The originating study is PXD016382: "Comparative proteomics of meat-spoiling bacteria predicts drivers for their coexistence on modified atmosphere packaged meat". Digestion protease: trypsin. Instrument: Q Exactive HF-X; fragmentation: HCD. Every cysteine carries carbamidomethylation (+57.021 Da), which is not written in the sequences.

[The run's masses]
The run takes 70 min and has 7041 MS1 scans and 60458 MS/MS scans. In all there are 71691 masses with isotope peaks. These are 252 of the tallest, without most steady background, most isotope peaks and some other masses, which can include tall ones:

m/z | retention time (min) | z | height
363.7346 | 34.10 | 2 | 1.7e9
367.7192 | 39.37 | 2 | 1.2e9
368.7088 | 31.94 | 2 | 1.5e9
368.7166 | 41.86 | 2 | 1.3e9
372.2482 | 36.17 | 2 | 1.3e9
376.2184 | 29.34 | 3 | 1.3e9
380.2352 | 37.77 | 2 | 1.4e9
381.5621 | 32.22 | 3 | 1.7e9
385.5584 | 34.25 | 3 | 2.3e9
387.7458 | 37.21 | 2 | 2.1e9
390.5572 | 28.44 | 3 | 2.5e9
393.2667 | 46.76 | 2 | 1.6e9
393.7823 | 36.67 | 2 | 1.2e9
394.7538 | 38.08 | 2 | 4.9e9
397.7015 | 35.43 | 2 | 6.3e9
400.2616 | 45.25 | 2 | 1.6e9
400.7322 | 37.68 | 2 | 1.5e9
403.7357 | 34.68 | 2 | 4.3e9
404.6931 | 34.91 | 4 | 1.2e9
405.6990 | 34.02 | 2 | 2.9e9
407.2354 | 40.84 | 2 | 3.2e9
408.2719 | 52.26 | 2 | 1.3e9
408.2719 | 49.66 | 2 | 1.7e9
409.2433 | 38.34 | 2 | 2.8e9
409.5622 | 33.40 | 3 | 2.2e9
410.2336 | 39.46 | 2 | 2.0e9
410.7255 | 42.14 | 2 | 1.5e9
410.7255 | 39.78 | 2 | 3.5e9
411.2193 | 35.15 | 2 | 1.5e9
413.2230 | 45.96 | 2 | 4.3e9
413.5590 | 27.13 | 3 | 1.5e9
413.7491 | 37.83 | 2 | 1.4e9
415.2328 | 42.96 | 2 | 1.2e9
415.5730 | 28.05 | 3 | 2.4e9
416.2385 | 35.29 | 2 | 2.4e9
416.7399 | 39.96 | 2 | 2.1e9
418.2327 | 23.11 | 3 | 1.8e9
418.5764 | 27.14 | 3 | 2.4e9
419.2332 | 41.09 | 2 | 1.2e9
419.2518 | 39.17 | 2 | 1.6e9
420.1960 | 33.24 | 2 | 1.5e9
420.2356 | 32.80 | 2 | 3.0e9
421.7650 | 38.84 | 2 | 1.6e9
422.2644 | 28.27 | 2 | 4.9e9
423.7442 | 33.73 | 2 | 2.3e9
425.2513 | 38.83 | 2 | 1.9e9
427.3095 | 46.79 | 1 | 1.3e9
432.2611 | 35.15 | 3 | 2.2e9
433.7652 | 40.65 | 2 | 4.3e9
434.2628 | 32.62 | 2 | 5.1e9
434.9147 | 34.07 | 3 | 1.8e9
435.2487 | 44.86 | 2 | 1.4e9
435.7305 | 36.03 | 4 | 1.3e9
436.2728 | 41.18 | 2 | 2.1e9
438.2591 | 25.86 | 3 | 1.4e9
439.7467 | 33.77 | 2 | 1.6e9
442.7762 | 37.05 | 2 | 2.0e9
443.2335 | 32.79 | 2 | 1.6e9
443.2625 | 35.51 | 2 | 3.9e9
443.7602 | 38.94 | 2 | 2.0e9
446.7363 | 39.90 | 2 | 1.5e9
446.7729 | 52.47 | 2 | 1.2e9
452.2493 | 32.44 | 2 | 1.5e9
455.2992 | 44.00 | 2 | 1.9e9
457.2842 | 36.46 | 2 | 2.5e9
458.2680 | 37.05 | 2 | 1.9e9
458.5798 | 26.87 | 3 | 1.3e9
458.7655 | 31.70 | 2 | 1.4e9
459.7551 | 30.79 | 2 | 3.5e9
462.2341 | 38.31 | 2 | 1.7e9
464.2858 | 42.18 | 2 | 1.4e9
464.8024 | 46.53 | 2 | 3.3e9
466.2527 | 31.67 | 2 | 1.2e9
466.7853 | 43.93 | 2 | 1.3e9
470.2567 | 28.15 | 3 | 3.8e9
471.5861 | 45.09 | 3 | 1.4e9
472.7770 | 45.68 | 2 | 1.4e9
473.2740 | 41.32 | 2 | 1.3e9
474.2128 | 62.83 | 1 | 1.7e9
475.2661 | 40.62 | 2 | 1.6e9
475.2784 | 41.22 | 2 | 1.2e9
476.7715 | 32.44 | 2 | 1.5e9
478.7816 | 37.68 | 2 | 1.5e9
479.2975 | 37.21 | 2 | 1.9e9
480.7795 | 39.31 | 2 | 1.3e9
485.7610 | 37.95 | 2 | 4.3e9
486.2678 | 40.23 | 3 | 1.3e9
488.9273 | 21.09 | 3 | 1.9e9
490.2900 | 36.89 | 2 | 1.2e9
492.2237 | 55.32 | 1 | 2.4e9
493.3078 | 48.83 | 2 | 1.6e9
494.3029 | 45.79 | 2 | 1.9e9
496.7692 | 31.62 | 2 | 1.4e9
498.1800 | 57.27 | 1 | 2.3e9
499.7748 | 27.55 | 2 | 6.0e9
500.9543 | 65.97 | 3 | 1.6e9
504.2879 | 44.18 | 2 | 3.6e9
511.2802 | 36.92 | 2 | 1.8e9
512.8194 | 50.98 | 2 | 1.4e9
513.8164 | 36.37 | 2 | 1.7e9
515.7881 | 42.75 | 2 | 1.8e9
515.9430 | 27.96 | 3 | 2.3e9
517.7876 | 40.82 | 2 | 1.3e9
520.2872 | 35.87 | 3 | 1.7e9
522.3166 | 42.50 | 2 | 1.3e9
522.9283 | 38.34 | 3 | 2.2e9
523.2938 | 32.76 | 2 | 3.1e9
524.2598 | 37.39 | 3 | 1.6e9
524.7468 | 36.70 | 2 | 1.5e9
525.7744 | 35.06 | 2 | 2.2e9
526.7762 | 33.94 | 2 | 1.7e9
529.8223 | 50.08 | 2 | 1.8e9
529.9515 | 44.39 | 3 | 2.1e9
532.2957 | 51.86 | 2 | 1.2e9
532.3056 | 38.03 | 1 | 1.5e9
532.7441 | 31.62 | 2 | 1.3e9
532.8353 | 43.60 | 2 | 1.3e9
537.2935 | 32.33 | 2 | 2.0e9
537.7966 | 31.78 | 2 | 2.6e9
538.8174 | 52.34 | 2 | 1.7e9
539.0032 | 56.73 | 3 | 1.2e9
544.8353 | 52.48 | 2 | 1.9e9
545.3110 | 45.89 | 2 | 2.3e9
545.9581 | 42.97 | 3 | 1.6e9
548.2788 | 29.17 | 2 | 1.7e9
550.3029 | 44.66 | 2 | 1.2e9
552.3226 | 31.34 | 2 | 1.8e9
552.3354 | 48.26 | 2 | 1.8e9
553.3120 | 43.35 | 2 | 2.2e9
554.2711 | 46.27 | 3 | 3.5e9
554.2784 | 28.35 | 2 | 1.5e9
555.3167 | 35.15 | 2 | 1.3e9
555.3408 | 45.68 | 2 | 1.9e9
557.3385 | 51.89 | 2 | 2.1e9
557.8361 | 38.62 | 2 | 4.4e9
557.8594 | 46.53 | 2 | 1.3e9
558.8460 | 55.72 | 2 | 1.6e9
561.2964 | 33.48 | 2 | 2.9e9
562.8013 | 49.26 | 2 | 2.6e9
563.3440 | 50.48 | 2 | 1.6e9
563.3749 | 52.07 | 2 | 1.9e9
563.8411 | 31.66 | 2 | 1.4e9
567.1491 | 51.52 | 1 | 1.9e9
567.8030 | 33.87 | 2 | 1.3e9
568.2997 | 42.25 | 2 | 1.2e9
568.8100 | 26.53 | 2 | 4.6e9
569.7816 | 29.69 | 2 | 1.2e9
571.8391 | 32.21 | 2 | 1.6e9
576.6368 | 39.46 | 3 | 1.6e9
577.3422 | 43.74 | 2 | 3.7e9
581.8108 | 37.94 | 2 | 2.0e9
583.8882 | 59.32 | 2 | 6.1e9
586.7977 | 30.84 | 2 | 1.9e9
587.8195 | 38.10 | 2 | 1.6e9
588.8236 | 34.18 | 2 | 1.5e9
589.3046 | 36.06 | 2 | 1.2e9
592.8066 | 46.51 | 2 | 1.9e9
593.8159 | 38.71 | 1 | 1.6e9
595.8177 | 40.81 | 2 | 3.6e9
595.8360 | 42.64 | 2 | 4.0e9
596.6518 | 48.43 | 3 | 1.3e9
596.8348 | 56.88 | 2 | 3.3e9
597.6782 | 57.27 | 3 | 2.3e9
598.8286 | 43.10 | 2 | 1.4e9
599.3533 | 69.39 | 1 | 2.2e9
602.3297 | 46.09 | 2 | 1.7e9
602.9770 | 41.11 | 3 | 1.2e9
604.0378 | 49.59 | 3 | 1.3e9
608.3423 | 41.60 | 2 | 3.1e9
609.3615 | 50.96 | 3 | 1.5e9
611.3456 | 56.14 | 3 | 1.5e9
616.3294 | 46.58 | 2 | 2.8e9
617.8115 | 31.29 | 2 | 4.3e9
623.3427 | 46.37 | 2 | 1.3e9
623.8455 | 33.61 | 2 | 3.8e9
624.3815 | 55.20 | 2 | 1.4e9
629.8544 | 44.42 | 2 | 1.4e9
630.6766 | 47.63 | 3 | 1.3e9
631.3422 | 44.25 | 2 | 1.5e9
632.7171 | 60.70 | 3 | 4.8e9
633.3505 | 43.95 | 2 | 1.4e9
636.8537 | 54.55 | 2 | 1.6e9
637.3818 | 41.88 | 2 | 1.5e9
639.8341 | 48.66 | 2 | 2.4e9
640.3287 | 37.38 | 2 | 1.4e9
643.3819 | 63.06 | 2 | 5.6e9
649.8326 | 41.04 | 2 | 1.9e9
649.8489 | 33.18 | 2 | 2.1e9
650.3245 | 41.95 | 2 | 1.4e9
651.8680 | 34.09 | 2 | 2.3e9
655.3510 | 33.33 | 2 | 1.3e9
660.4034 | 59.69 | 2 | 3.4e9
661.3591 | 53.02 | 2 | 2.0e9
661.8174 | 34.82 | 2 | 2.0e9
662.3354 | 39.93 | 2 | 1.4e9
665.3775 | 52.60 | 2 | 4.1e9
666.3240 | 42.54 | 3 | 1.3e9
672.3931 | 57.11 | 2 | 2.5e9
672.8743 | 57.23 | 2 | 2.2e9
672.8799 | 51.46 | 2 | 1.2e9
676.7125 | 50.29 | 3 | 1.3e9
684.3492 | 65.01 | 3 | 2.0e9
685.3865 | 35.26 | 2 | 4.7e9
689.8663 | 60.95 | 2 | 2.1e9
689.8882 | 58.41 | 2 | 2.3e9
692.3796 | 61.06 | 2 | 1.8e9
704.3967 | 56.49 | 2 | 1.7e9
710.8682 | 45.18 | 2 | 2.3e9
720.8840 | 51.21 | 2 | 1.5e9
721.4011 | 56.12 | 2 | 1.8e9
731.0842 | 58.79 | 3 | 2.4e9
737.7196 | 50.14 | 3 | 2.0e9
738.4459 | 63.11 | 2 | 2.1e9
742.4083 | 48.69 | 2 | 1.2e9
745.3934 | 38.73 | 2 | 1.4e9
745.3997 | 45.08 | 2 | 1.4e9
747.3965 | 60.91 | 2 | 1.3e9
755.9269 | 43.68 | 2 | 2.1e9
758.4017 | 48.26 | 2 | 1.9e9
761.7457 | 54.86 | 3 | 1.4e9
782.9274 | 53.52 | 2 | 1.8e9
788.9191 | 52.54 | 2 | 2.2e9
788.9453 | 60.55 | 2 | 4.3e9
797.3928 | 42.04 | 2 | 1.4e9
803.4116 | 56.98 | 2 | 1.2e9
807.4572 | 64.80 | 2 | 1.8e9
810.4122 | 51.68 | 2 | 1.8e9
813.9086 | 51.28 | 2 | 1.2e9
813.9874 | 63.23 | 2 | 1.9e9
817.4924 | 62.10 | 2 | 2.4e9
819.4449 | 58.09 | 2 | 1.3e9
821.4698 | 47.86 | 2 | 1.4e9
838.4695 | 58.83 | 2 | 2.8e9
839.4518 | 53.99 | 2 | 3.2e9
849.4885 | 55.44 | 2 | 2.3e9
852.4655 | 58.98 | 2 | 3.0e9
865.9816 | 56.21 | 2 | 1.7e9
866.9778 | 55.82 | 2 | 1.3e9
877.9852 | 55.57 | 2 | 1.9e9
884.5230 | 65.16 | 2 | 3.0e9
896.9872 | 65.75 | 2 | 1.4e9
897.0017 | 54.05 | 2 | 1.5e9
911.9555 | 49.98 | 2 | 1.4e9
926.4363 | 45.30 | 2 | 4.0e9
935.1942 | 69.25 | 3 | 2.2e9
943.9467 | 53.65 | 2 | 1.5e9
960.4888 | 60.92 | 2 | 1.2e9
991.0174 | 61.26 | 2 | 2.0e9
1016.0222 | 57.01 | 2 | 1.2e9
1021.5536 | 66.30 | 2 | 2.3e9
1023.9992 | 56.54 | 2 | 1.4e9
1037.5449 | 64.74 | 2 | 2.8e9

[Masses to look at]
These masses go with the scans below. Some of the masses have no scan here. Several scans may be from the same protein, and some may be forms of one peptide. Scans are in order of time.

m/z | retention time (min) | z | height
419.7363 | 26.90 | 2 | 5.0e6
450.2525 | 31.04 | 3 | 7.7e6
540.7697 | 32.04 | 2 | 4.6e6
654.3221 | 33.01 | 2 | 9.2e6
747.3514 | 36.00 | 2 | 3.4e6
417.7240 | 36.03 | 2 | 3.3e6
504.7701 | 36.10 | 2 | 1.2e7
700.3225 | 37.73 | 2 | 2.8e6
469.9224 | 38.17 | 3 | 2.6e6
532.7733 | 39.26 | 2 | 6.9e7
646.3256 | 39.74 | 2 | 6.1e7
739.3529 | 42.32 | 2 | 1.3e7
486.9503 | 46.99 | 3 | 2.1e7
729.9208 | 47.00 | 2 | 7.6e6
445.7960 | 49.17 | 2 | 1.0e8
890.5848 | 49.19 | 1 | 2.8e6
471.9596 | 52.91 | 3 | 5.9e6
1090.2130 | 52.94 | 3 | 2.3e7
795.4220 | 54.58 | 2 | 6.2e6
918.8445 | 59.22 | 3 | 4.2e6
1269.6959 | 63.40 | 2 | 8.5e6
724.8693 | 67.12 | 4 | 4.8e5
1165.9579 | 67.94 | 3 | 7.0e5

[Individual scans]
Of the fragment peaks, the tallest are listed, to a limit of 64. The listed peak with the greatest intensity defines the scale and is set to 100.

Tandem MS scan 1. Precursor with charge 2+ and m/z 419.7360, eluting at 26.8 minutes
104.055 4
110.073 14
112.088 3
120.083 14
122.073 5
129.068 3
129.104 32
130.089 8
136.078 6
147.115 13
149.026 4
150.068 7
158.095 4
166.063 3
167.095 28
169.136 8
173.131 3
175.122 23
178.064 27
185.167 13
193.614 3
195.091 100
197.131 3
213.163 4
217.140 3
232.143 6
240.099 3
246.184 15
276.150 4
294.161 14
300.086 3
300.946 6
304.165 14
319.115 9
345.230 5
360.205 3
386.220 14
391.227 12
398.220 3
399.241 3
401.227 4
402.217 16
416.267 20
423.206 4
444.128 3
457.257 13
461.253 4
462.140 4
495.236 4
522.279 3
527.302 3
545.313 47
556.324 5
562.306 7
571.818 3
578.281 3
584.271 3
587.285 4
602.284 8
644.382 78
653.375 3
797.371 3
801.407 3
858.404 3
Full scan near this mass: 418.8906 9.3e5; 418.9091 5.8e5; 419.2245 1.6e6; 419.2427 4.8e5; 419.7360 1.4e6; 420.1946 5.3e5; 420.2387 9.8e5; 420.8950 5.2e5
Annotation: 175.122 = y(1) | 345.230 = y(3) | 416.267 = y(4) | 545.313 = y(5) | 644.382 = y(6) | 391.227 = y(7)^2+ | 195.091 = b(2) | 294.161 = b(3) | 423.206 = b(4) | 158.095 = y(1)-NH3 | 399.241 = y(4)-NH3 | 527.302 = y(5)-H2O | 276.150 = b(3)-H2O | 167.095 = a(2) | 129.068 = internal-AG | 110.073 = imm(H) | 112.088 = imm(R-NH3)
Candidates:
1. GHVEAGLR (prob. 99%)
Protein: UDP-N-acetylglucosamine 2-epimerase (non-hydrolyzing) (mnaA, A0A2X0PVK8)

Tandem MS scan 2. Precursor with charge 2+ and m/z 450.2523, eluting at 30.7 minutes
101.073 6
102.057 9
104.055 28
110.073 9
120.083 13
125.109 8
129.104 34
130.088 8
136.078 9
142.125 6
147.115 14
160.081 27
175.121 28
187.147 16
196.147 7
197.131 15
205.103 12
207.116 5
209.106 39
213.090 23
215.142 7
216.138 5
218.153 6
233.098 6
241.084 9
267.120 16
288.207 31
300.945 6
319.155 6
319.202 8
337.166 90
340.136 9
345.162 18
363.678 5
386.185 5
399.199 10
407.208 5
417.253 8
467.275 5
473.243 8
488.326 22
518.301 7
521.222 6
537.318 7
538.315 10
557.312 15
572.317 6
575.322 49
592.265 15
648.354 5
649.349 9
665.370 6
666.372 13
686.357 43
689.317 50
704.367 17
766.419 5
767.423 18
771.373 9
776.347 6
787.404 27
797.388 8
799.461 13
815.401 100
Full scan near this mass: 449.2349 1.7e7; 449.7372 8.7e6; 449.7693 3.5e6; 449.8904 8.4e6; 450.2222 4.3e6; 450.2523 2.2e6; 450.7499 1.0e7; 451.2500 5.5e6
Annotation: nothing assigned
Candidates: no reliable match

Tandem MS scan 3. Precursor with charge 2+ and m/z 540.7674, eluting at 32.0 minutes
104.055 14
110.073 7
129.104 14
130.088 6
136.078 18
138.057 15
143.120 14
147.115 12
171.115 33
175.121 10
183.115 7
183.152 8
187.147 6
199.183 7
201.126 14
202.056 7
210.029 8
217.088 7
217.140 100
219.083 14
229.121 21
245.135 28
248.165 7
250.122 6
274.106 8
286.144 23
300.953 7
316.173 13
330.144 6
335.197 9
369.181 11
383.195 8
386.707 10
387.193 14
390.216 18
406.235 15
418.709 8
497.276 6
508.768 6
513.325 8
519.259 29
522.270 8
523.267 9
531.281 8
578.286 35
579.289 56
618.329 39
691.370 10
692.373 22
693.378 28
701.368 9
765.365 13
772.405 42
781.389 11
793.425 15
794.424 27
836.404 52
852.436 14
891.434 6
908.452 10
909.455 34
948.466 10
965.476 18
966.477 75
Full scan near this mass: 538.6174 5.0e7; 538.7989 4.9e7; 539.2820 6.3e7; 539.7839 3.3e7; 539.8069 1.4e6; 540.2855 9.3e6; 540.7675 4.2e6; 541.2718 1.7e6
Annotation: 175.121 = y(1) | 390.216 = y(4) | 519.259 = y(5) | 618.329 = y(6) | 765.365 = y(7) | 836.404 = y(8) | 418.709 = y(8)^2+ | 245.135 = b(2) | 316.173 = b(3) | 701.368 = y(7)-CH4SO | 772.405 = y(8)-CH4SO | 386.707 = y(8)-CH4SO^2+ | 217.140 = a(2) | 508.768 = precursor-CH4SO^2+ | 274.106 = internal-EGS | 104.055 = imm(M)
Candidates:
1. MIAM(ox)VEGSAR (prob. 90%)
Protein: Potassium-transporting ATPase ATP-binding subunit (kdpB, A0A2X0RXI4)
Apparently also in the isolation window: LGDTLGDASTK, 2+, precursor 539.28. Ions: 147.115 = y(1) | 171.115 = b(2) | 248.165 = y(2) | 286.144 = b(3) | 335.197 = y(3) | 387.193 = b(4) | 406.235 = y(4) | 578.286 = y(6) | 691.370 = y(7)

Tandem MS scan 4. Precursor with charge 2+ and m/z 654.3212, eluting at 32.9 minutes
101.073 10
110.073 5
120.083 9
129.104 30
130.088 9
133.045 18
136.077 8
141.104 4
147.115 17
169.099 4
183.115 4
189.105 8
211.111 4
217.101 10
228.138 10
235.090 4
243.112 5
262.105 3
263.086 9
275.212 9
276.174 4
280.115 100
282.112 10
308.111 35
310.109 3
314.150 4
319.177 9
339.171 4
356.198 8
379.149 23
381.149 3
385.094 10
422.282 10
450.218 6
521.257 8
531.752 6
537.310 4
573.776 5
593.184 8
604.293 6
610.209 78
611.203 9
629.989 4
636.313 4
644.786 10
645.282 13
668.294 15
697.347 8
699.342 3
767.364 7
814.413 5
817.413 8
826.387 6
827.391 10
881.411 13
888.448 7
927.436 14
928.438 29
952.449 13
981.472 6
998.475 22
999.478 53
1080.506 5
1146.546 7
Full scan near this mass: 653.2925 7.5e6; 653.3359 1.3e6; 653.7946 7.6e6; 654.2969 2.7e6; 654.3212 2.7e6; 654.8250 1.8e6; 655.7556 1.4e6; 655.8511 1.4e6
Annotation: 319.177 = y(3) | 450.218 = y(4) | 521.257 = y(5) | 668.294 = y(6) | 767.364 = y(7) | 881.411 = y(8) | 952.449 = y(9) | 1080.506 = y(10) | 228.138 = b(2) | 356.198 = b(3) | 604.293 = y(6)-CH4SO | 817.413 = y(8)-CH4SO | 888.448 = y(9)-CH4SO | 531.752 = y(10)-H2O^2+ | 211.111 = b(2)-NH3 | 339.171 = b(3)-NH3 | 101.073 = imm(Q)
Candidates:
1. LNQANVM(ox)AMSGR (prob. 90%)
Protein: Potassium-transporting ATPase ATP-binding subunit (kdpB, A0A2X0RXI4)

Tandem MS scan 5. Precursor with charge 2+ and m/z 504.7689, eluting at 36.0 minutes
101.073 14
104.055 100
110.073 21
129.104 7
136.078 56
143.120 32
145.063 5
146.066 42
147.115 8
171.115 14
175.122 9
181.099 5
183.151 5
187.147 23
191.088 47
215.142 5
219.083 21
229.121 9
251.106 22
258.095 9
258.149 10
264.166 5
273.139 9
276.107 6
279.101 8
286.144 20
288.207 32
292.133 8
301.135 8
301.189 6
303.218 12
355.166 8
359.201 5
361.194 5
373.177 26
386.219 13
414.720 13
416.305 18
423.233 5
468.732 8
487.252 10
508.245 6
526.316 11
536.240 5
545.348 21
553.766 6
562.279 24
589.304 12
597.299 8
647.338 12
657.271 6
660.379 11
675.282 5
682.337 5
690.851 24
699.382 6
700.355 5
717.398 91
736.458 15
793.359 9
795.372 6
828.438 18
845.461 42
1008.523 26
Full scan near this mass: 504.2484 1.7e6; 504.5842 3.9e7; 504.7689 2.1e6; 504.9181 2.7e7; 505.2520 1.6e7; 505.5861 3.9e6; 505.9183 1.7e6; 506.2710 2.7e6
Annotation: 147.115 = y(1) | 303.218 = y(2) | 416.305 = y(3) | 545.348 = y(4) | 660.379 = y(5) | 717.398 = y(6) | 359.201 = y(6)^2+ | 845.461 = y(7) | 423.233 = y(7)^2+ | 292.133 = b(2) | 129.104 = y(1)-H2O | 699.382 = y(6)-H2O | 828.438 = y(7)-NH3 | 414.720 = y(7)-NH3^2+ | 1008.523 = precursor | 101.073 = imm(Q) | 136.078 = imm(Y)
Candidates:
1. YQGDEIRK (prob. 99%)
Protein: Potassium-transporting ATPase ATP-binding subunit (kdpB, A0A2X0RXI4)

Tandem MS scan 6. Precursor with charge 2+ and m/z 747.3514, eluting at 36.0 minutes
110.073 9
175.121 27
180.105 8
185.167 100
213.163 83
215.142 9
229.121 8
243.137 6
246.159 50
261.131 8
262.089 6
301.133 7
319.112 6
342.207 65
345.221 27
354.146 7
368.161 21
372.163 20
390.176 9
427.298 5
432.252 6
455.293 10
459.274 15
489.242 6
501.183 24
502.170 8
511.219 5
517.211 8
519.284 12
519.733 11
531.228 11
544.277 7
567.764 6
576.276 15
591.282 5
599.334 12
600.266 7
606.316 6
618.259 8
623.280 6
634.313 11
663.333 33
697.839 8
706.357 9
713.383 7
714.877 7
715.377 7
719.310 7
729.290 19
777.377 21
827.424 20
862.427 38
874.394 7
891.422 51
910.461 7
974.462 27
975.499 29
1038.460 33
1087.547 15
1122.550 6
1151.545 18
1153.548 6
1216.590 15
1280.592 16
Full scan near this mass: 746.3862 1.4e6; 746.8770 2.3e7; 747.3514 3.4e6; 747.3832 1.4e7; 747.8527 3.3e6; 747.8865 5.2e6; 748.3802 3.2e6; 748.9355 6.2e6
Annotation: 345.221 = y(3) | 432.252 = y(4) | 519.284 = y(5) | 634.313 = y(6) | 862.427 = y(8) | 1122.550 = y(10) | 354.146 = b(4)-H2O | 501.183 = b(5)-H2O | 502.170 = b(5)-NH3
Candidates:
1. EAGNM(ox)IDLDSSPTK (prob. 90%)
Protein: Potassium-transporting ATPase ATP-binding subunit (kdpB, A0A2X0RXI4)
Apparently also in the isolation window: LVELM(ox)NNGM(ox)NVAR, 2+, precursor 746.88. Ions: 175.121 = y(1) | 213.163 = b(2) | 246.159 = y(2) | 342.207 = b(3) | 455.293 = b(4) | 459.274 = y(4) | 663.333 = y(6) | 777.377 = y(7) | 891.422 = y(8) | 1038.460 = y(9) | 1151.545 = y(10) | 1280.592 = y(11)

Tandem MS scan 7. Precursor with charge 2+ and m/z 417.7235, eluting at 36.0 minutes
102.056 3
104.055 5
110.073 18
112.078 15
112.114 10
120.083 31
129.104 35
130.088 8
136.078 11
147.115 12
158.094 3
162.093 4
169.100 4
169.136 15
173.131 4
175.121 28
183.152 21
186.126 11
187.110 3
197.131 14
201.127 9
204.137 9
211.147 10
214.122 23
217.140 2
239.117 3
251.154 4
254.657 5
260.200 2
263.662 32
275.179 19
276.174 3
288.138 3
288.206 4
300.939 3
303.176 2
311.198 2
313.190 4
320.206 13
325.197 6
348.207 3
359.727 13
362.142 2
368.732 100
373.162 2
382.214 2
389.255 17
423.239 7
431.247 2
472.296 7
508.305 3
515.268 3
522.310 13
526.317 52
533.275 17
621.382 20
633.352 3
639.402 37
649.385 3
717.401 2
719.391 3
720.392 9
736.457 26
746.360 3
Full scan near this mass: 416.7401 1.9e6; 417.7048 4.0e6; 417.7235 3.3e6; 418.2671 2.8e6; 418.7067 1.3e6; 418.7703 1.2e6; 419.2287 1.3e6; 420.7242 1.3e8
Annotation: nothing assigned
Candidates: no peptide assigned

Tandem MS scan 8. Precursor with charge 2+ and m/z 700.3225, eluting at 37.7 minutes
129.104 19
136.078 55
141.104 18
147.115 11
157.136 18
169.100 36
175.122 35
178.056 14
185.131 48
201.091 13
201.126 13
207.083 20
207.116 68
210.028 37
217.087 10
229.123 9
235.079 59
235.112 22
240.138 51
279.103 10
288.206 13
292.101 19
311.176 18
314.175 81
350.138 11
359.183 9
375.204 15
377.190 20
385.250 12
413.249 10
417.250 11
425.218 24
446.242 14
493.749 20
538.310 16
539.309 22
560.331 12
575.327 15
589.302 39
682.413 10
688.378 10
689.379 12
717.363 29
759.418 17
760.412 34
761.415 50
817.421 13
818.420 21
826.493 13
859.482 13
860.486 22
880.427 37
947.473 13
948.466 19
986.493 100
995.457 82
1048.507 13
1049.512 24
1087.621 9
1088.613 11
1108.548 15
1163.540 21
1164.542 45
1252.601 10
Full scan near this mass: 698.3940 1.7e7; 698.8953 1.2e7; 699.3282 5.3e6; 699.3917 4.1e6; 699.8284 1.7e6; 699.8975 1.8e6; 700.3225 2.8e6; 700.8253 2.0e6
Annotation: 175.122 = y(1) | 288.206 = y(2) | 417.250 = y(3) | 589.302 = y(5) | 717.363 = y(6) | 359.183 = y(6)^2+ | 880.427 = y(7) | 995.457 = y(8) | 1108.548 = y(9) | 1252.601 = y(11) | 235.079 = b(2) | 292.101 = b(3) | 207.083 = a(2) | 136.078 = imm(Y)
Candidates:
1. M(ox)SGIDYQGDEIR (prob. 99%)
Protein: Potassium-transporting ATPase ATP-binding subunit (kdpB, A0A2X0RXI4)
Apparently also in the isolation window: AYDTEEELAAER, 2+, precursor 698.83. Ions: 235.112 = b(2) | 350.138 = b(3) | 375.204 = y(3) | 446.242 = y(4) | 817.421 = y(7)

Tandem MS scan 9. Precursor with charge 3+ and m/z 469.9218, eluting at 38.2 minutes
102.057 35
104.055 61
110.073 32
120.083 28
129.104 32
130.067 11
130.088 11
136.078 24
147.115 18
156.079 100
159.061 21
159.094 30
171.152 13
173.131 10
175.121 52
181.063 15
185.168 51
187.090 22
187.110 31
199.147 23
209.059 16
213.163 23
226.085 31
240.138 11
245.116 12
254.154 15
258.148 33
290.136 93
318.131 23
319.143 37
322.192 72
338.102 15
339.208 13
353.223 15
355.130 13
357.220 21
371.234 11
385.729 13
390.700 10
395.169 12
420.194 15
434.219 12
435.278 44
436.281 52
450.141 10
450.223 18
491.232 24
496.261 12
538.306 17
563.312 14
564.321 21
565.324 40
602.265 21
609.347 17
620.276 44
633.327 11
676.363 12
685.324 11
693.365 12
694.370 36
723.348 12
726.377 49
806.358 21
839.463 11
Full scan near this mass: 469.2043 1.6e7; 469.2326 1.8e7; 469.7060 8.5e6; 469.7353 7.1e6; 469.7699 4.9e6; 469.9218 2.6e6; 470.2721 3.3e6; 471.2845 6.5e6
Annotation: 147.115 = y(1) | 633.327 = y(5) | 434.219 = y(7)^2+ | 130.088 = y(1)-NH3 | 110.073 = imm(H) | 120.083 = imm(F) | 136.078 = imm(Y)
Candidates:
1. KPDSLFSSVYHK (prob. 15%)
2. DKAPDTGLATVYR as its M+1 isotope (prob. 10%)
Another sequence also explains some of the peaks.
Protein: Glycerophosphodiester phosphodiesterase (KII88_05065, A0AB35FZR8, Leuconostoc gelidum), if the peptide is right

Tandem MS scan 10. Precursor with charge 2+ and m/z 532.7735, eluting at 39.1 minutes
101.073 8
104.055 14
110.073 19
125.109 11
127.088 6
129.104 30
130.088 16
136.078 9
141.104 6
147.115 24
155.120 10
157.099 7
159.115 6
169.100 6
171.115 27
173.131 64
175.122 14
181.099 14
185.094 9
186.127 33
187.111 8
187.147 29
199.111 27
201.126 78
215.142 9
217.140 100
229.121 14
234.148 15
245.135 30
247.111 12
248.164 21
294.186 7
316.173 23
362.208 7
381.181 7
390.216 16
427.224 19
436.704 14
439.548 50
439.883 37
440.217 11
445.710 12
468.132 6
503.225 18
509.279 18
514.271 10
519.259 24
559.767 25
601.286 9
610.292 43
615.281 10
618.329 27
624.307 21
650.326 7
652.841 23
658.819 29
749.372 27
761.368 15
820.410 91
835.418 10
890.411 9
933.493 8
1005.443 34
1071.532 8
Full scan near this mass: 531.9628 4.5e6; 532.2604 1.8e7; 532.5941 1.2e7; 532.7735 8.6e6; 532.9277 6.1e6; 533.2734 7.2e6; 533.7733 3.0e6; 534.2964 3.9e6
Against scan 3, the neutral mass is about 15.99 Da lighter. Shared peaks include scan 3's b(2), b(3), y(1), y(4), y(5) and y(6). Moved by the same mass: that scan's y(7) to 749.372, y(8) to 820.410.
Annotation: 175.122 = y(1) | 390.216 = y(4) | 519.259 = y(5) | 618.329 = y(6) | 749.372 = y(7) | 820.410 = y(8) | 933.493 = y(9) | 245.135 = b(2) | 316.173 = b(3) | 217.140 = a(2) | 104.055 = imm(M)
Candidates:
1. MIAMVEGSAR (prob. 99%)
Protein: Potassium-transporting ATPase ATP-binding subunit (kdpB, A0A2X0RXI4)

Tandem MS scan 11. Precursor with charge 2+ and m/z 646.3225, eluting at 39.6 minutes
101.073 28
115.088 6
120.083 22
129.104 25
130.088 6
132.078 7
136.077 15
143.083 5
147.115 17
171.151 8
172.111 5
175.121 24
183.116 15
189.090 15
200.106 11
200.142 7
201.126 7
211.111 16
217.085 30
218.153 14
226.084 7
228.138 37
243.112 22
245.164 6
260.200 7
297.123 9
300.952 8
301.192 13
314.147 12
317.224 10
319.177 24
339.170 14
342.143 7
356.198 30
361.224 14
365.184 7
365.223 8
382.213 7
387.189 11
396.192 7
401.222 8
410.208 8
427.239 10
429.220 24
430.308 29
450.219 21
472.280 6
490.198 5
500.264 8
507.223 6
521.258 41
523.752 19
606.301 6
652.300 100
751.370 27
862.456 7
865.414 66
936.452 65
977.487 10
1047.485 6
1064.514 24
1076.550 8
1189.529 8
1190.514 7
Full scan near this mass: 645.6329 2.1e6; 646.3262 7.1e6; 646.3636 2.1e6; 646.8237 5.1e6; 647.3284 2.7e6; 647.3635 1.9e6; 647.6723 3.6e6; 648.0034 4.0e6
Against scan 4, this peptide measures about 16.00 Da lighter. The peaks in common include scan 4's b(2), b(3), y(3), y(4) and y(5). Moved by the same mass: scan 4's y(6) to 652.300, y(7) to 751.370, y(8) to 865.414, y(9) to 936.452, y(10) to 1064.514.
Annotation: 175.121 = y(1) | 319.177 = y(3) | 450.219 = y(4) | 521.258 = y(5) | 652.300 = y(6) | 751.370 = y(7) | 865.414 = y(8) | 936.452 = y(9) | 1064.514 = y(10) | 228.138 = b(2) | 356.198 = b(3) | 427.239 = b(4) | 1047.485 = y(10)-NH3 | 523.752 = y(10)-H2O^2+ | 211.111 = b(2)-NH3 | 339.170 = b(3)-NH3 | 410.208 = b(4)-NH3 | 200.142 = a(2) | 172.111 = internal-QA-CO | 200.106 = internal-QA | 243.112 = internal-NQ | 314.147 = internal-NQA | 101.073 = imm(Q)
Candidates:
1. LNQANVMAMSGR (prob. 90%)
Protein: Potassium-transporting ATPase ATP-binding subunit (kdpB, A0A2X0RXI4)

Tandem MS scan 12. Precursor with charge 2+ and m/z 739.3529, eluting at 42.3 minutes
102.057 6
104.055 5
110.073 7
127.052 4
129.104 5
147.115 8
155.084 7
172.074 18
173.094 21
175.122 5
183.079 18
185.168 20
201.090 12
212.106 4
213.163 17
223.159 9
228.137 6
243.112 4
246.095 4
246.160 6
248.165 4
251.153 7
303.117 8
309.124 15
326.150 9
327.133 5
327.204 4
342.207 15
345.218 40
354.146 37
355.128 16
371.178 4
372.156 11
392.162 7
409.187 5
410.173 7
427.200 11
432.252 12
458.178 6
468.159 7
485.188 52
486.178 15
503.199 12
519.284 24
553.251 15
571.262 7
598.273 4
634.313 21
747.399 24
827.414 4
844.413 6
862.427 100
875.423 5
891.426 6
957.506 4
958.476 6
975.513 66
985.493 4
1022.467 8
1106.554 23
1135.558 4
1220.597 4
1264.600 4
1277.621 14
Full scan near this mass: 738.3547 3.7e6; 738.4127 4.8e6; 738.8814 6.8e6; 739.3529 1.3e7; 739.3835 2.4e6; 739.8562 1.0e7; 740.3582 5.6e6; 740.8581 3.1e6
Relative to scan 6, the neutral mass is about 16.00 Da lighter. The peaks in common include that scan's y(3), y(4), y(5), y(6) and y(8). Shifted by that mass: that scan's y(10) to 1106.554.
Annotation: 147.115 = y(1) | 248.165 = y(2) | 345.218 = y(3) | 432.252 = y(4) | 519.284 = y(5) | 634.313 = y(6) | 747.399 = y(7) | 862.427 = y(8) | 975.513 = y(9) | 1106.554 = y(10) | 1220.597 = y(11) | 1277.621 = y(12) | 201.090 = b(2) | 372.156 = b(4) | 503.199 = b(5) | 129.104 = y(1)-H2O | 327.204 = y(3)-H2O | 844.413 = y(8)-H2O | 957.506 = y(9)-H2O | 183.079 = b(2)-H2O | 354.146 = b(4)-H2O | 355.128 = b(4)-NH3 | 485.188 = b(5)-H2O | 598.273 = b(6)-H2O | 102.057 = a(1) | 173.094 = a(2) | 172.074 = internal-GN | 243.112 = internal-AGN | 246.095 = internal-NM | 303.117 = internal-GNM | 104.055 = imm(M)
Candidates:
1. EAGNMIDLDSSPTK (prob. 90%)
Protein: Potassium-transporting ATPase ATP-binding subunit (kdpB, A0A2X0RXI4)
Apparently also in the isolation window: LVELMNNGM(ox)NVAR, 2+, precursor 738.88. Ions: 175.122 = y(1) | 213.163 = b(2) | 246.160 = y(2) | 342.207 = b(3) | 891.426 = y(8) | 1022.467 = y(9) | 1135.558 = y(10) | 1264.600 = y(11)

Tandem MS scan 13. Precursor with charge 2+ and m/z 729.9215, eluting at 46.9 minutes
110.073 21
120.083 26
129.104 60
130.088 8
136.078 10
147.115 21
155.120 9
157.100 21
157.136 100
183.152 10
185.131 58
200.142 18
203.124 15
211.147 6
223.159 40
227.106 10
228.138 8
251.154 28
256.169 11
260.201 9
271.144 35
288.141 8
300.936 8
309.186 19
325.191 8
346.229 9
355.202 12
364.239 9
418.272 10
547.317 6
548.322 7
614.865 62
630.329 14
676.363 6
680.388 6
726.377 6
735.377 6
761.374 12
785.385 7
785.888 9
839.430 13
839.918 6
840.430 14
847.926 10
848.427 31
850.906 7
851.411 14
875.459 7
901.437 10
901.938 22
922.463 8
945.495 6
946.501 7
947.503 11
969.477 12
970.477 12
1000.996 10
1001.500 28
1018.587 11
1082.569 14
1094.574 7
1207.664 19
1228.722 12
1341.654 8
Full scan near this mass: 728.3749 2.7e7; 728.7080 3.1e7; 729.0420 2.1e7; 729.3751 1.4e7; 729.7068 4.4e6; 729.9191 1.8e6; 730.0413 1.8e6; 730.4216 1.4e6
Annotation: 147.115 = y(1) | 260.201 = y(2) | 1018.587 = y(9) | 1228.722 = y(11) | 614.865 = y(11)^2+ | 680.388 = y(12)^2+ | 129.104 = y(1)-H2O | 130.088 = y(1)-NH3 | 203.124 = a(2) | 120.083 = imm(F)
Candidates:
1. VMPIFGTRPEAIK (prob. 90%)
Protein: UDP-N-acetylglucosamine 2-epimerase (non-hydrolyzing) (mnaA, A0A2X0PVK8)
Apparently also in the isolation window: AIASFPEKEEIEYEEGTIK, 3+, precursor 728.37. Ions: 185.131 = b(2) | 256.169 = b(3) | 418.272 = y(4) | 547.317 = y(5) | 676.363 = y(6) | 839.430 = y(7)

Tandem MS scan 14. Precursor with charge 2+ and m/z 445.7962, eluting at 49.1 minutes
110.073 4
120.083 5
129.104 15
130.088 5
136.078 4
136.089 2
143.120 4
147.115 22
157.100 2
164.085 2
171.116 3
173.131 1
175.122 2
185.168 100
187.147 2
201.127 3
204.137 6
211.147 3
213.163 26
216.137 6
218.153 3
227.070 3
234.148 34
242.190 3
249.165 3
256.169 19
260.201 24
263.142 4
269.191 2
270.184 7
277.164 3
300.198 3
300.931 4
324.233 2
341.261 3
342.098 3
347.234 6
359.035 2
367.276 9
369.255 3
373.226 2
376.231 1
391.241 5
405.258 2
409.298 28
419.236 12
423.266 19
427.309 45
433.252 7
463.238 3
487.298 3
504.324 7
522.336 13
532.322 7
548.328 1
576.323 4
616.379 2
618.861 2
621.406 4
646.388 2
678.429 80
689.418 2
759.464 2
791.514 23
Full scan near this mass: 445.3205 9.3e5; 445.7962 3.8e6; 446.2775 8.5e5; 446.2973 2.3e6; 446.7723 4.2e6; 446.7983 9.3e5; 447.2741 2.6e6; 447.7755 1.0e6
Annotation: 147.115 = y(1) | 260.201 = y(2) | 423.266 = y(3) | 522.336 = y(4) | 621.406 = y(5) | 678.429 = y(6) | 791.514 = y(7) | 213.163 = b(2) | 270.184 = b(3) | 369.255 = b(4) | 129.104 = y(1)-H2O | 130.088 = y(1)-NH3 | 405.258 = y(3)-H2O | 504.324 = y(4)-H2O | 185.168 = a(2) | 242.190 = a(3) | 341.261 = a(4) | 143.120 = internal-LG-CO | 157.100 = internal-GV | 171.116 = internal-LG | 256.169 = internal-GVV | 263.142 = internal-VY | 376.231 = internal-VYL | 419.236 = internal-GVVY | 136.078 = imm(Y)
Candidates:
1. VLGVVYLK (prob. 99%)
Protein: Potassium-transporting ATPase ATP-binding subunit (kdpB, A0A2X0RXI4)

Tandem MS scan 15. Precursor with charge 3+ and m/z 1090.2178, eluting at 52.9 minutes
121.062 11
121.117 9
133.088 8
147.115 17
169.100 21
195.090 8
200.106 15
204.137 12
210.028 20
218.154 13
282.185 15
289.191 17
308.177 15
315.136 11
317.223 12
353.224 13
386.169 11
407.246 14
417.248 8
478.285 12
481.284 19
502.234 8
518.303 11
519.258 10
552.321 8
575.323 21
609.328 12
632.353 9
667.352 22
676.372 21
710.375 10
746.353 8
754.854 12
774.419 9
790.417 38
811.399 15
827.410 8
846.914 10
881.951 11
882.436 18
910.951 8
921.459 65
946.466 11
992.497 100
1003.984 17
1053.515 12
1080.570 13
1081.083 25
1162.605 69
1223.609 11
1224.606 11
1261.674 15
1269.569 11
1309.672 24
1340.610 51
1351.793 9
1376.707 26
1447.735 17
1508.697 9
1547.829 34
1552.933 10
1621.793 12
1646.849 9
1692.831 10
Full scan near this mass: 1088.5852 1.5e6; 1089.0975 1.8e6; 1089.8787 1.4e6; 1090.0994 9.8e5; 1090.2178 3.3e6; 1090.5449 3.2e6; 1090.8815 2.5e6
Annotation: 147.115 = y(1) | 218.154 = y(2) | 289.191 = y(3) | 417.248 = y(4) | 518.303 = y(5) | 575.323 = y(6) | 676.372 = y(7) | 790.417 = y(8) | 921.459 = y(9) | 992.497 = y(10) | 1162.605 = y(12) | 1261.674 = y(13) | 1376.707 = y(14) | 1447.735 = y(15) | 1646.849 = y(17) | 195.090 = b(2) | 308.177 = b(3) | 407.246 = b(4) | 478.285 = b(5) | 609.328 = b(6) | 710.375 = b(7) | 882.436 = b(9) | 1269.569 = b(13) | 1340.610 = b(14) | 1508.697 = b(16) | 754.854 = b(16)^2+ | 1621.793 = b(17) | 811.399 = b(17)^2+ | 1692.831 = b(18) | 846.914 = b(18)^2+ | 910.951 = b(19)^2+ | 946.466 = b(20)^2+ | 1003.984 = b(21)^2+ | 1053.515 = b(22)^2+ | 169.100 = internal-AP | 200.106 = internal-AQ | 282.185 = internal-PAL | 315.136 = internal-QAD | 353.224 = internal-APAL | 481.284 = internal-PALAQ | 552.321 = internal-PALAQA
Candidates:
1. GHLVAMTGDGTNDAPALAQADVAVAMNTGTQAAK as its M+1 isotope (prob. 99%)
Protein: Potassium-transporting ATPase ATP-binding subunit (kdpB, A0A2X0RXI4)

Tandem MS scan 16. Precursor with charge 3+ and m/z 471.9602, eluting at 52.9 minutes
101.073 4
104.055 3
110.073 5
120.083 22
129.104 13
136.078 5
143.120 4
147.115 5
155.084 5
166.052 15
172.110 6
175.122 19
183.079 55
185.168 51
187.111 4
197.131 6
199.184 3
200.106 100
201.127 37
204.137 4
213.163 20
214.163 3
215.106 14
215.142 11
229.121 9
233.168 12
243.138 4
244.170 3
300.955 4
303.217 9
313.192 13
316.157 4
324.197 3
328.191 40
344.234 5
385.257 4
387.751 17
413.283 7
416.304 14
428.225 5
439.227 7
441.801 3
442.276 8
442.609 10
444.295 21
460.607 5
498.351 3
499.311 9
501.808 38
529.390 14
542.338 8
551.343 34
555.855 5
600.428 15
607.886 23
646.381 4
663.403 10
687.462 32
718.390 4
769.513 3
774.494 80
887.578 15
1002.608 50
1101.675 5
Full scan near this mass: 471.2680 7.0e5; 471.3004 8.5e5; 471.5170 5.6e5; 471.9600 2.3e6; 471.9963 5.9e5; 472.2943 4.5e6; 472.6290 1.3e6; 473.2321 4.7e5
Annotation: 175.122 = y(1) | 303.217 = y(2) | 416.304 = y(3) | 529.390 = y(4) | 600.428 = y(5) | 687.462 = y(6) | 344.234 = y(6)^2+ | 774.494 = y(7) | 387.751 = y(7)^2+ | 887.578 = y(8) | 444.295 = y(8)^2+ | 1002.608 = y(9) | 501.808 = y(9)^2+ | 1101.675 = y(10) | 551.343 = y(10)^2+ | 607.886 = y(11)^2+ | 200.106 = b(2) | 313.192 = b(3) | 542.338 = y(10)-H2O^2+ | 663.403 = y(12)-NH3^2+ | 183.079 = b(2)-NH3 | 172.110 = a(2) | 185.168 = internal-LV-CO | 187.111 = internal-VD-CO | 201.127 = internal-IS | 213.163 = internal-LV | 215.106 = internal-VD | 229.121 = internal-DI | 316.157 = internal-DIS | 328.191 = internal-LVD | 101.073 = imm(Q)
Candidates:
1. AQLVDISSALLKR (prob. 99%)
Protein: Potassium-transporting ATPase ATP-binding subunit (kdpB, A0A2X0RXI4)

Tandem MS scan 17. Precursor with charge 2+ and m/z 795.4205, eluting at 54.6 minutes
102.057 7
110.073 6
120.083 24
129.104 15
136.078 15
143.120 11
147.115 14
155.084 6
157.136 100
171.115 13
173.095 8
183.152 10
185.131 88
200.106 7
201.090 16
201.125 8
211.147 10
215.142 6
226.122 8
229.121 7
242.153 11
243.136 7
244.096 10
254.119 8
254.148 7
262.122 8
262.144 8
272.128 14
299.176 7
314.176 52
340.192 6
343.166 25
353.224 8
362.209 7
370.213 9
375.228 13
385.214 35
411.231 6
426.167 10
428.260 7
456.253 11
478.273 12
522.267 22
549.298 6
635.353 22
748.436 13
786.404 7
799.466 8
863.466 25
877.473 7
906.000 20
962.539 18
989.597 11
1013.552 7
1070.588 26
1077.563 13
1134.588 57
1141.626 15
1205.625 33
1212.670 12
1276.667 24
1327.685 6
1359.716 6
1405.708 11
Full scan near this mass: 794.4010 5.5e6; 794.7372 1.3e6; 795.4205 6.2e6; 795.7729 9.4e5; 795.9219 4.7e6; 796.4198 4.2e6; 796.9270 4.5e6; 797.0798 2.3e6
Annotation: 147.115 = y(1) | 262.144 = y(2) | 375.228 = y(3) | 522.267 = y(4) | 635.353 = y(5) | 748.436 = y(6) | 863.466 = y(7) | 962.539 = y(8) | 1077.563 = y(9) | 1134.588 = y(10) | 1205.625 = y(11) | 1276.667 = y(12) | 1405.708 = y(13) | 185.131 = b(2) | 314.176 = b(3) | 385.214 = b(4) | 456.253 = b(5) | 129.104 = y(1)-H2O | 799.466 = y(7)-CH4SO | 1070.588 = y(10)-CH4SO | 1141.626 = y(11)-CH4SO | 1212.670 = y(12)-CH4SO | 157.136 = a(2) | 173.095 = internal-EA-CO | 200.106 = internal-AAG | 201.090 = internal-EA | 201.125 = internal-DI-CO | 215.142 = internal-IE-CO | 229.121 = internal-DI | 243.136 = internal-IE | 244.096 = internal-AGD | 254.119 = internal-EAA-H2O | 272.128 = internal-EAA | 343.166 = internal-AGDV | 102.057 = imm(E)
Candidates:
1. AIEAAGDVDILM(ox)LDK (prob. 99%)
Protein: Potassium-transporting ATPase ATP-binding subunit (kdpB, A0A2X0RXI4)

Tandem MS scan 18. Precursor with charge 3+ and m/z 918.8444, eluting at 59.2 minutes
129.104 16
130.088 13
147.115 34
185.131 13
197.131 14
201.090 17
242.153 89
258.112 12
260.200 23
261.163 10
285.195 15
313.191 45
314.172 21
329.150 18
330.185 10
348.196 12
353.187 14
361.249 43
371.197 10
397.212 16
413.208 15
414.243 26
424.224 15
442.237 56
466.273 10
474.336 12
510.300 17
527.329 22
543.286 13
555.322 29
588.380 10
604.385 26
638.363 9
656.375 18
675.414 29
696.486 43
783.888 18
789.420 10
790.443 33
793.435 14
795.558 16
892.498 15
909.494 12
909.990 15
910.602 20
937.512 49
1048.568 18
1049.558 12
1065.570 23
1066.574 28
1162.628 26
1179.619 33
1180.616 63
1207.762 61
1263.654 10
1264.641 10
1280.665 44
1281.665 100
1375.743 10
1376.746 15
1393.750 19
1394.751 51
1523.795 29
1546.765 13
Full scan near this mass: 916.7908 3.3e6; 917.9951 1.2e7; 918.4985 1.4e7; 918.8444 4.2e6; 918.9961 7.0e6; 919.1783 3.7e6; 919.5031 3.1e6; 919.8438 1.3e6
Annotation: 696.486 = y(6) | 795.558 = y(7) | 1207.762 = y(11) | 604.385 = y(11)^2+ | 789.420 = b(7) | 1546.765 = b(15) | 413.208 = internal-PSLD
Candidates:
1. SKLIMTDSGGVQEEAPSLDVPVLVLR as its M+1 isotope (prob. 60%)
Protein: UDP-N-acetylglucosamine 2-epimerase (non-hydrolyzing) (mnaA, A0A2X0PVK8), if the peptide is right

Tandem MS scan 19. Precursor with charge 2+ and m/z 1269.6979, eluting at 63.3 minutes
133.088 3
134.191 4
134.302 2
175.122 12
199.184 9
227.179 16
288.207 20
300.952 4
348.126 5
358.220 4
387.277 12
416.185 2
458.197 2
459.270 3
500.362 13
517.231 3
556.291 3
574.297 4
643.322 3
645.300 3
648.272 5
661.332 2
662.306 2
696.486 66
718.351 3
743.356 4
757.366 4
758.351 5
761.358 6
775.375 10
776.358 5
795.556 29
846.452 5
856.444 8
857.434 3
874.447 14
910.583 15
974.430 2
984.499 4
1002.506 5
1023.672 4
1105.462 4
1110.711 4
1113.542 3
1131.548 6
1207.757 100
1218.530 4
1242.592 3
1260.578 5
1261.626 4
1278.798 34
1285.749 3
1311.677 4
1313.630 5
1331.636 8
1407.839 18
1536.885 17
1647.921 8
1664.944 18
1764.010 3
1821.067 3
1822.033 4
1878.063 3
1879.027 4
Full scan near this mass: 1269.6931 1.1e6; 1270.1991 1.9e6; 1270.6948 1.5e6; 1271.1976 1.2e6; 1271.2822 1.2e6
Annotation: 175.122 = y(1) | 288.207 = y(2) | 387.277 = y(3) | 500.362 = y(4) | 696.486 = y(6) | 795.556 = y(7) | 910.583 = y(8) | 1023.672 = y(9) | 1110.711 = y(10) | 1207.757 = y(11) | 1278.798 = y(12) | 1407.839 = y(13) | 1536.885 = y(14) | 1664.944 = y(15) | 1764.010 = y(16) | 1878.063 = y(18) | 227.179 = b(2) | 358.220 = b(3) | 459.270 = b(4) | 574.297 = b(5) | 661.332 = b(6) | 718.351 = b(7) | 775.375 = b(8) | 874.447 = b(9) | 1002.506 = b(10) | 1131.548 = b(11) | 1331.636 = b(13) | 1647.921 = y(15)-NH3 | 556.291 = b(5)-H2O | 643.322 = b(6)-H2O | 757.366 = b(8)-H2O | 984.499 = b(10)-H2O | 1113.542 = b(11)-H2O | 1242.592 = b(12)-H2O | 1313.630 = b(13)-H2O | 199.184 = a(2) | 846.452 = a(9) | 348.126 = internal-MTD | 458.197 = internal-QEEA
Candidates:
1. LIMTDSGGVQEEAPSLDVPVLVLR (prob. 99%)
Protein: UDP-N-acetylglucosamine 2-epimerase (non-hydrolyzing) (mnaA, A0A2X0PVK8)

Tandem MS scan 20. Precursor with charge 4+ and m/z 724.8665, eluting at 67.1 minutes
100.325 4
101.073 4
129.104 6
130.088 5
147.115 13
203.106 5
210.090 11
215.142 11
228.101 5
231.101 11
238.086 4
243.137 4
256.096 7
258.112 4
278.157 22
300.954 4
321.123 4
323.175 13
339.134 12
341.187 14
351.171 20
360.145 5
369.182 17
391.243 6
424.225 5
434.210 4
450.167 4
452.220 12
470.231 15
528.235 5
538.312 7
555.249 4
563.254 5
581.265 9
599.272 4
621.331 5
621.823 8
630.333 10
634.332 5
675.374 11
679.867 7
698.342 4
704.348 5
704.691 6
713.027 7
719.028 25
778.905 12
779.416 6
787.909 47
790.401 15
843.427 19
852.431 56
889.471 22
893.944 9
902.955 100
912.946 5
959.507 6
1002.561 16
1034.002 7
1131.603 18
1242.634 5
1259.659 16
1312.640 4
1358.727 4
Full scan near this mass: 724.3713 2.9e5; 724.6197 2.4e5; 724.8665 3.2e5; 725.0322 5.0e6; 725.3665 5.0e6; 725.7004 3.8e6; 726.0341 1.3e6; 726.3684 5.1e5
Annotation: 147.115 = y(1) | 634.332 = y(5) | 1312.640 = y(11) | 912.946 = y(15)^2+ | 129.104 = y(1)-H2O | 130.088 = y(1)-NH3 | 101.073 = a(1)
Candidates:
1. QMLDQVLEIFDIHPTHDLDIMQDK as its M+2 isotope (prob. 35%)
2. QMLDQ(deam)VLEIFDIHPTHDLDIMQDK as its M+1 isotope (prob. 15%)
3. Q(deam)MLDQVLEIFDIHPTHDLDIMQDK as its M+1 isotope (prob. 10%)
Either deamidation, or the instrument picked a heavier isotope.
Protein: UDP-N-acetylglucosamine 2-epimerase (non-hydrolyzing) (mnaA, A0A2X0PVK8), if the peptide is right

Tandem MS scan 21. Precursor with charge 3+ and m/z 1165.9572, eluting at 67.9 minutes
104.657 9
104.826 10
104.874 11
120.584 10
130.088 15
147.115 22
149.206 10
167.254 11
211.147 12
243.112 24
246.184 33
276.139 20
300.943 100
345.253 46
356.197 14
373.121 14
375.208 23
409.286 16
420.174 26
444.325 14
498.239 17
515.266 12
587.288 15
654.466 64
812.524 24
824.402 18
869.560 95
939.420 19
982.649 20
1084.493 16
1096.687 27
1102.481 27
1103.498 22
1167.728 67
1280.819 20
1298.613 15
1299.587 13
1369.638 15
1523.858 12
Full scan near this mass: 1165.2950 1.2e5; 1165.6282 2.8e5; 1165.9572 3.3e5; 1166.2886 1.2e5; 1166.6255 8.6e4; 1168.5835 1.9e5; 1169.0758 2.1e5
Annotation: 147.115 = y(1) | 246.184 = y(2) | 345.253 = y(3) | 444.325 = y(4) | 654.466 = y(6) | 812.524 = y(8) | 869.560 = y(9) | 982.649 = y(10) | 1096.687 = y(11) | 1167.728 = y(12) | 1280.819 = y(13) | 276.139 = b(2) | 375.208 = b(3) | 824.402 = b(8) | 939.420 = b(9) | 1102.481 = b(10) | 1298.613 = b(12) | 1369.638 = b(13) | 130.088 = y(1)-NH3 | 515.266 = b(5)-H2O | 587.288 = b(6)-NH3 | 1084.493 = b(10)-H2O | 211.147 = internal-PL | 243.112 = internal-NQ | 356.197 = internal-NQI | 409.286 = internal-PLVV
Candidates:
1. QFVSAAGYDYPVACETIVNQIANLGGTPLVVVK as its M+2 isotope (prob. 90%)
2. QFVSAAGYDYPVACETIVN(deam)QIANLGGTPLVVVK as its M+1 isotope (prob. 10%)
Either deamidation, or the instrument picked a heavier isotope.
Protein: Potassium-transporting ATPase ATP-binding subunit (kdpB, A0A2X0RXI4)

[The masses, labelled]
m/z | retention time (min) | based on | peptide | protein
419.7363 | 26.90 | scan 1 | GHVEAGLR | mnaA
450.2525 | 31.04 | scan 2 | unlabelled | -
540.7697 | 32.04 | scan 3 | MIAM(ox)VEGSAR | kdpB
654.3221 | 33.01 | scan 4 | LNQANVM(ox)AMSGR | kdpB
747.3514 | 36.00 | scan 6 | EAGNM(ox)IDLDSSPTK | kdpB
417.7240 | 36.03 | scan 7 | unlabelled | -
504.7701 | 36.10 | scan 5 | YQGDEIRK | kdpB
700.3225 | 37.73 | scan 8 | M(ox)SGIDYQGDEIR | kdpB
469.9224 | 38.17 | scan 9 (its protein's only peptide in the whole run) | KPDSLFSSVYHK (only a guess) | Glycerophosphodiester phosphodiesterase (A0AB35FZR8), if the peptide is right (rests on one peptide)
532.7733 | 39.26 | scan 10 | MIAMVEGSAR | kdpB
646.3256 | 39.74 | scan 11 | LNQANVMAMSGR | kdpB
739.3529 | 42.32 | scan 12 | EAGNMIDLDSSPTK | kdpB
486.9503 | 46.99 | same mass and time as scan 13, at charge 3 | VMPIFGTRPEAIK | mnaA
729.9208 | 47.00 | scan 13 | VMPIFGTRPEAIK | mnaA
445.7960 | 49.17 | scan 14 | VLGVVYLK | kdpB
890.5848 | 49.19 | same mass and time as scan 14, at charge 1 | VLGVVYLK | kdpB
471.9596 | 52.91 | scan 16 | AQLVDISSALLKR | kdpB
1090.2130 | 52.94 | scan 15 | GHLVAMTGDGTNDAPALAQADVAVAMNTGTQAAK as its M+1 isotope | kdpB
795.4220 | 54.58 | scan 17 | AIEAAGDVDILM(ox)LDK | kdpB
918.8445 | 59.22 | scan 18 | SKLIMTDSGGVQEEAPSLDVPVLVLR as its M+1 isotope (uncertain) | mnaA, if the peptide is right
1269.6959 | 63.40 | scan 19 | LIMTDSGGVQEEAPSLDVPVLVLR | mnaA
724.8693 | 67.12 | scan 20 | QMLDQVLEIFDIHPTHDLDIMQDK as its M+2 isotope (only a guess) | mnaA, if the peptide is right
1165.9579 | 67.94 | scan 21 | QFVSAAGYDYPVACETIVNQIANLGGTPLVVVK as its M+2 isotope | kdpB

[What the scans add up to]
- Scans 1, 13 and 19: 3 peptides of UDP-N-acetylglucosamine 2-epimerase (non-hydrolyzing) (mnaA, A0A2X0PVK8). These scans cover residues 30-42, 141-148 and 303-326 of its 402 residues. Scans 18 and 20 may belong here too.
- Scans 3, 4, 5, 6, 8, 10, 11, 12, 14, 15, 16, 17 and 21: 10 peptides of Potassium-transporting ATPase ATP-binding subunit (kdpB, A0A2X0RXI4). These scans cover residues 111-123, 198-207, 283-309, 384-396, 404-436, 440-447 and 511-558 of its 683 residues.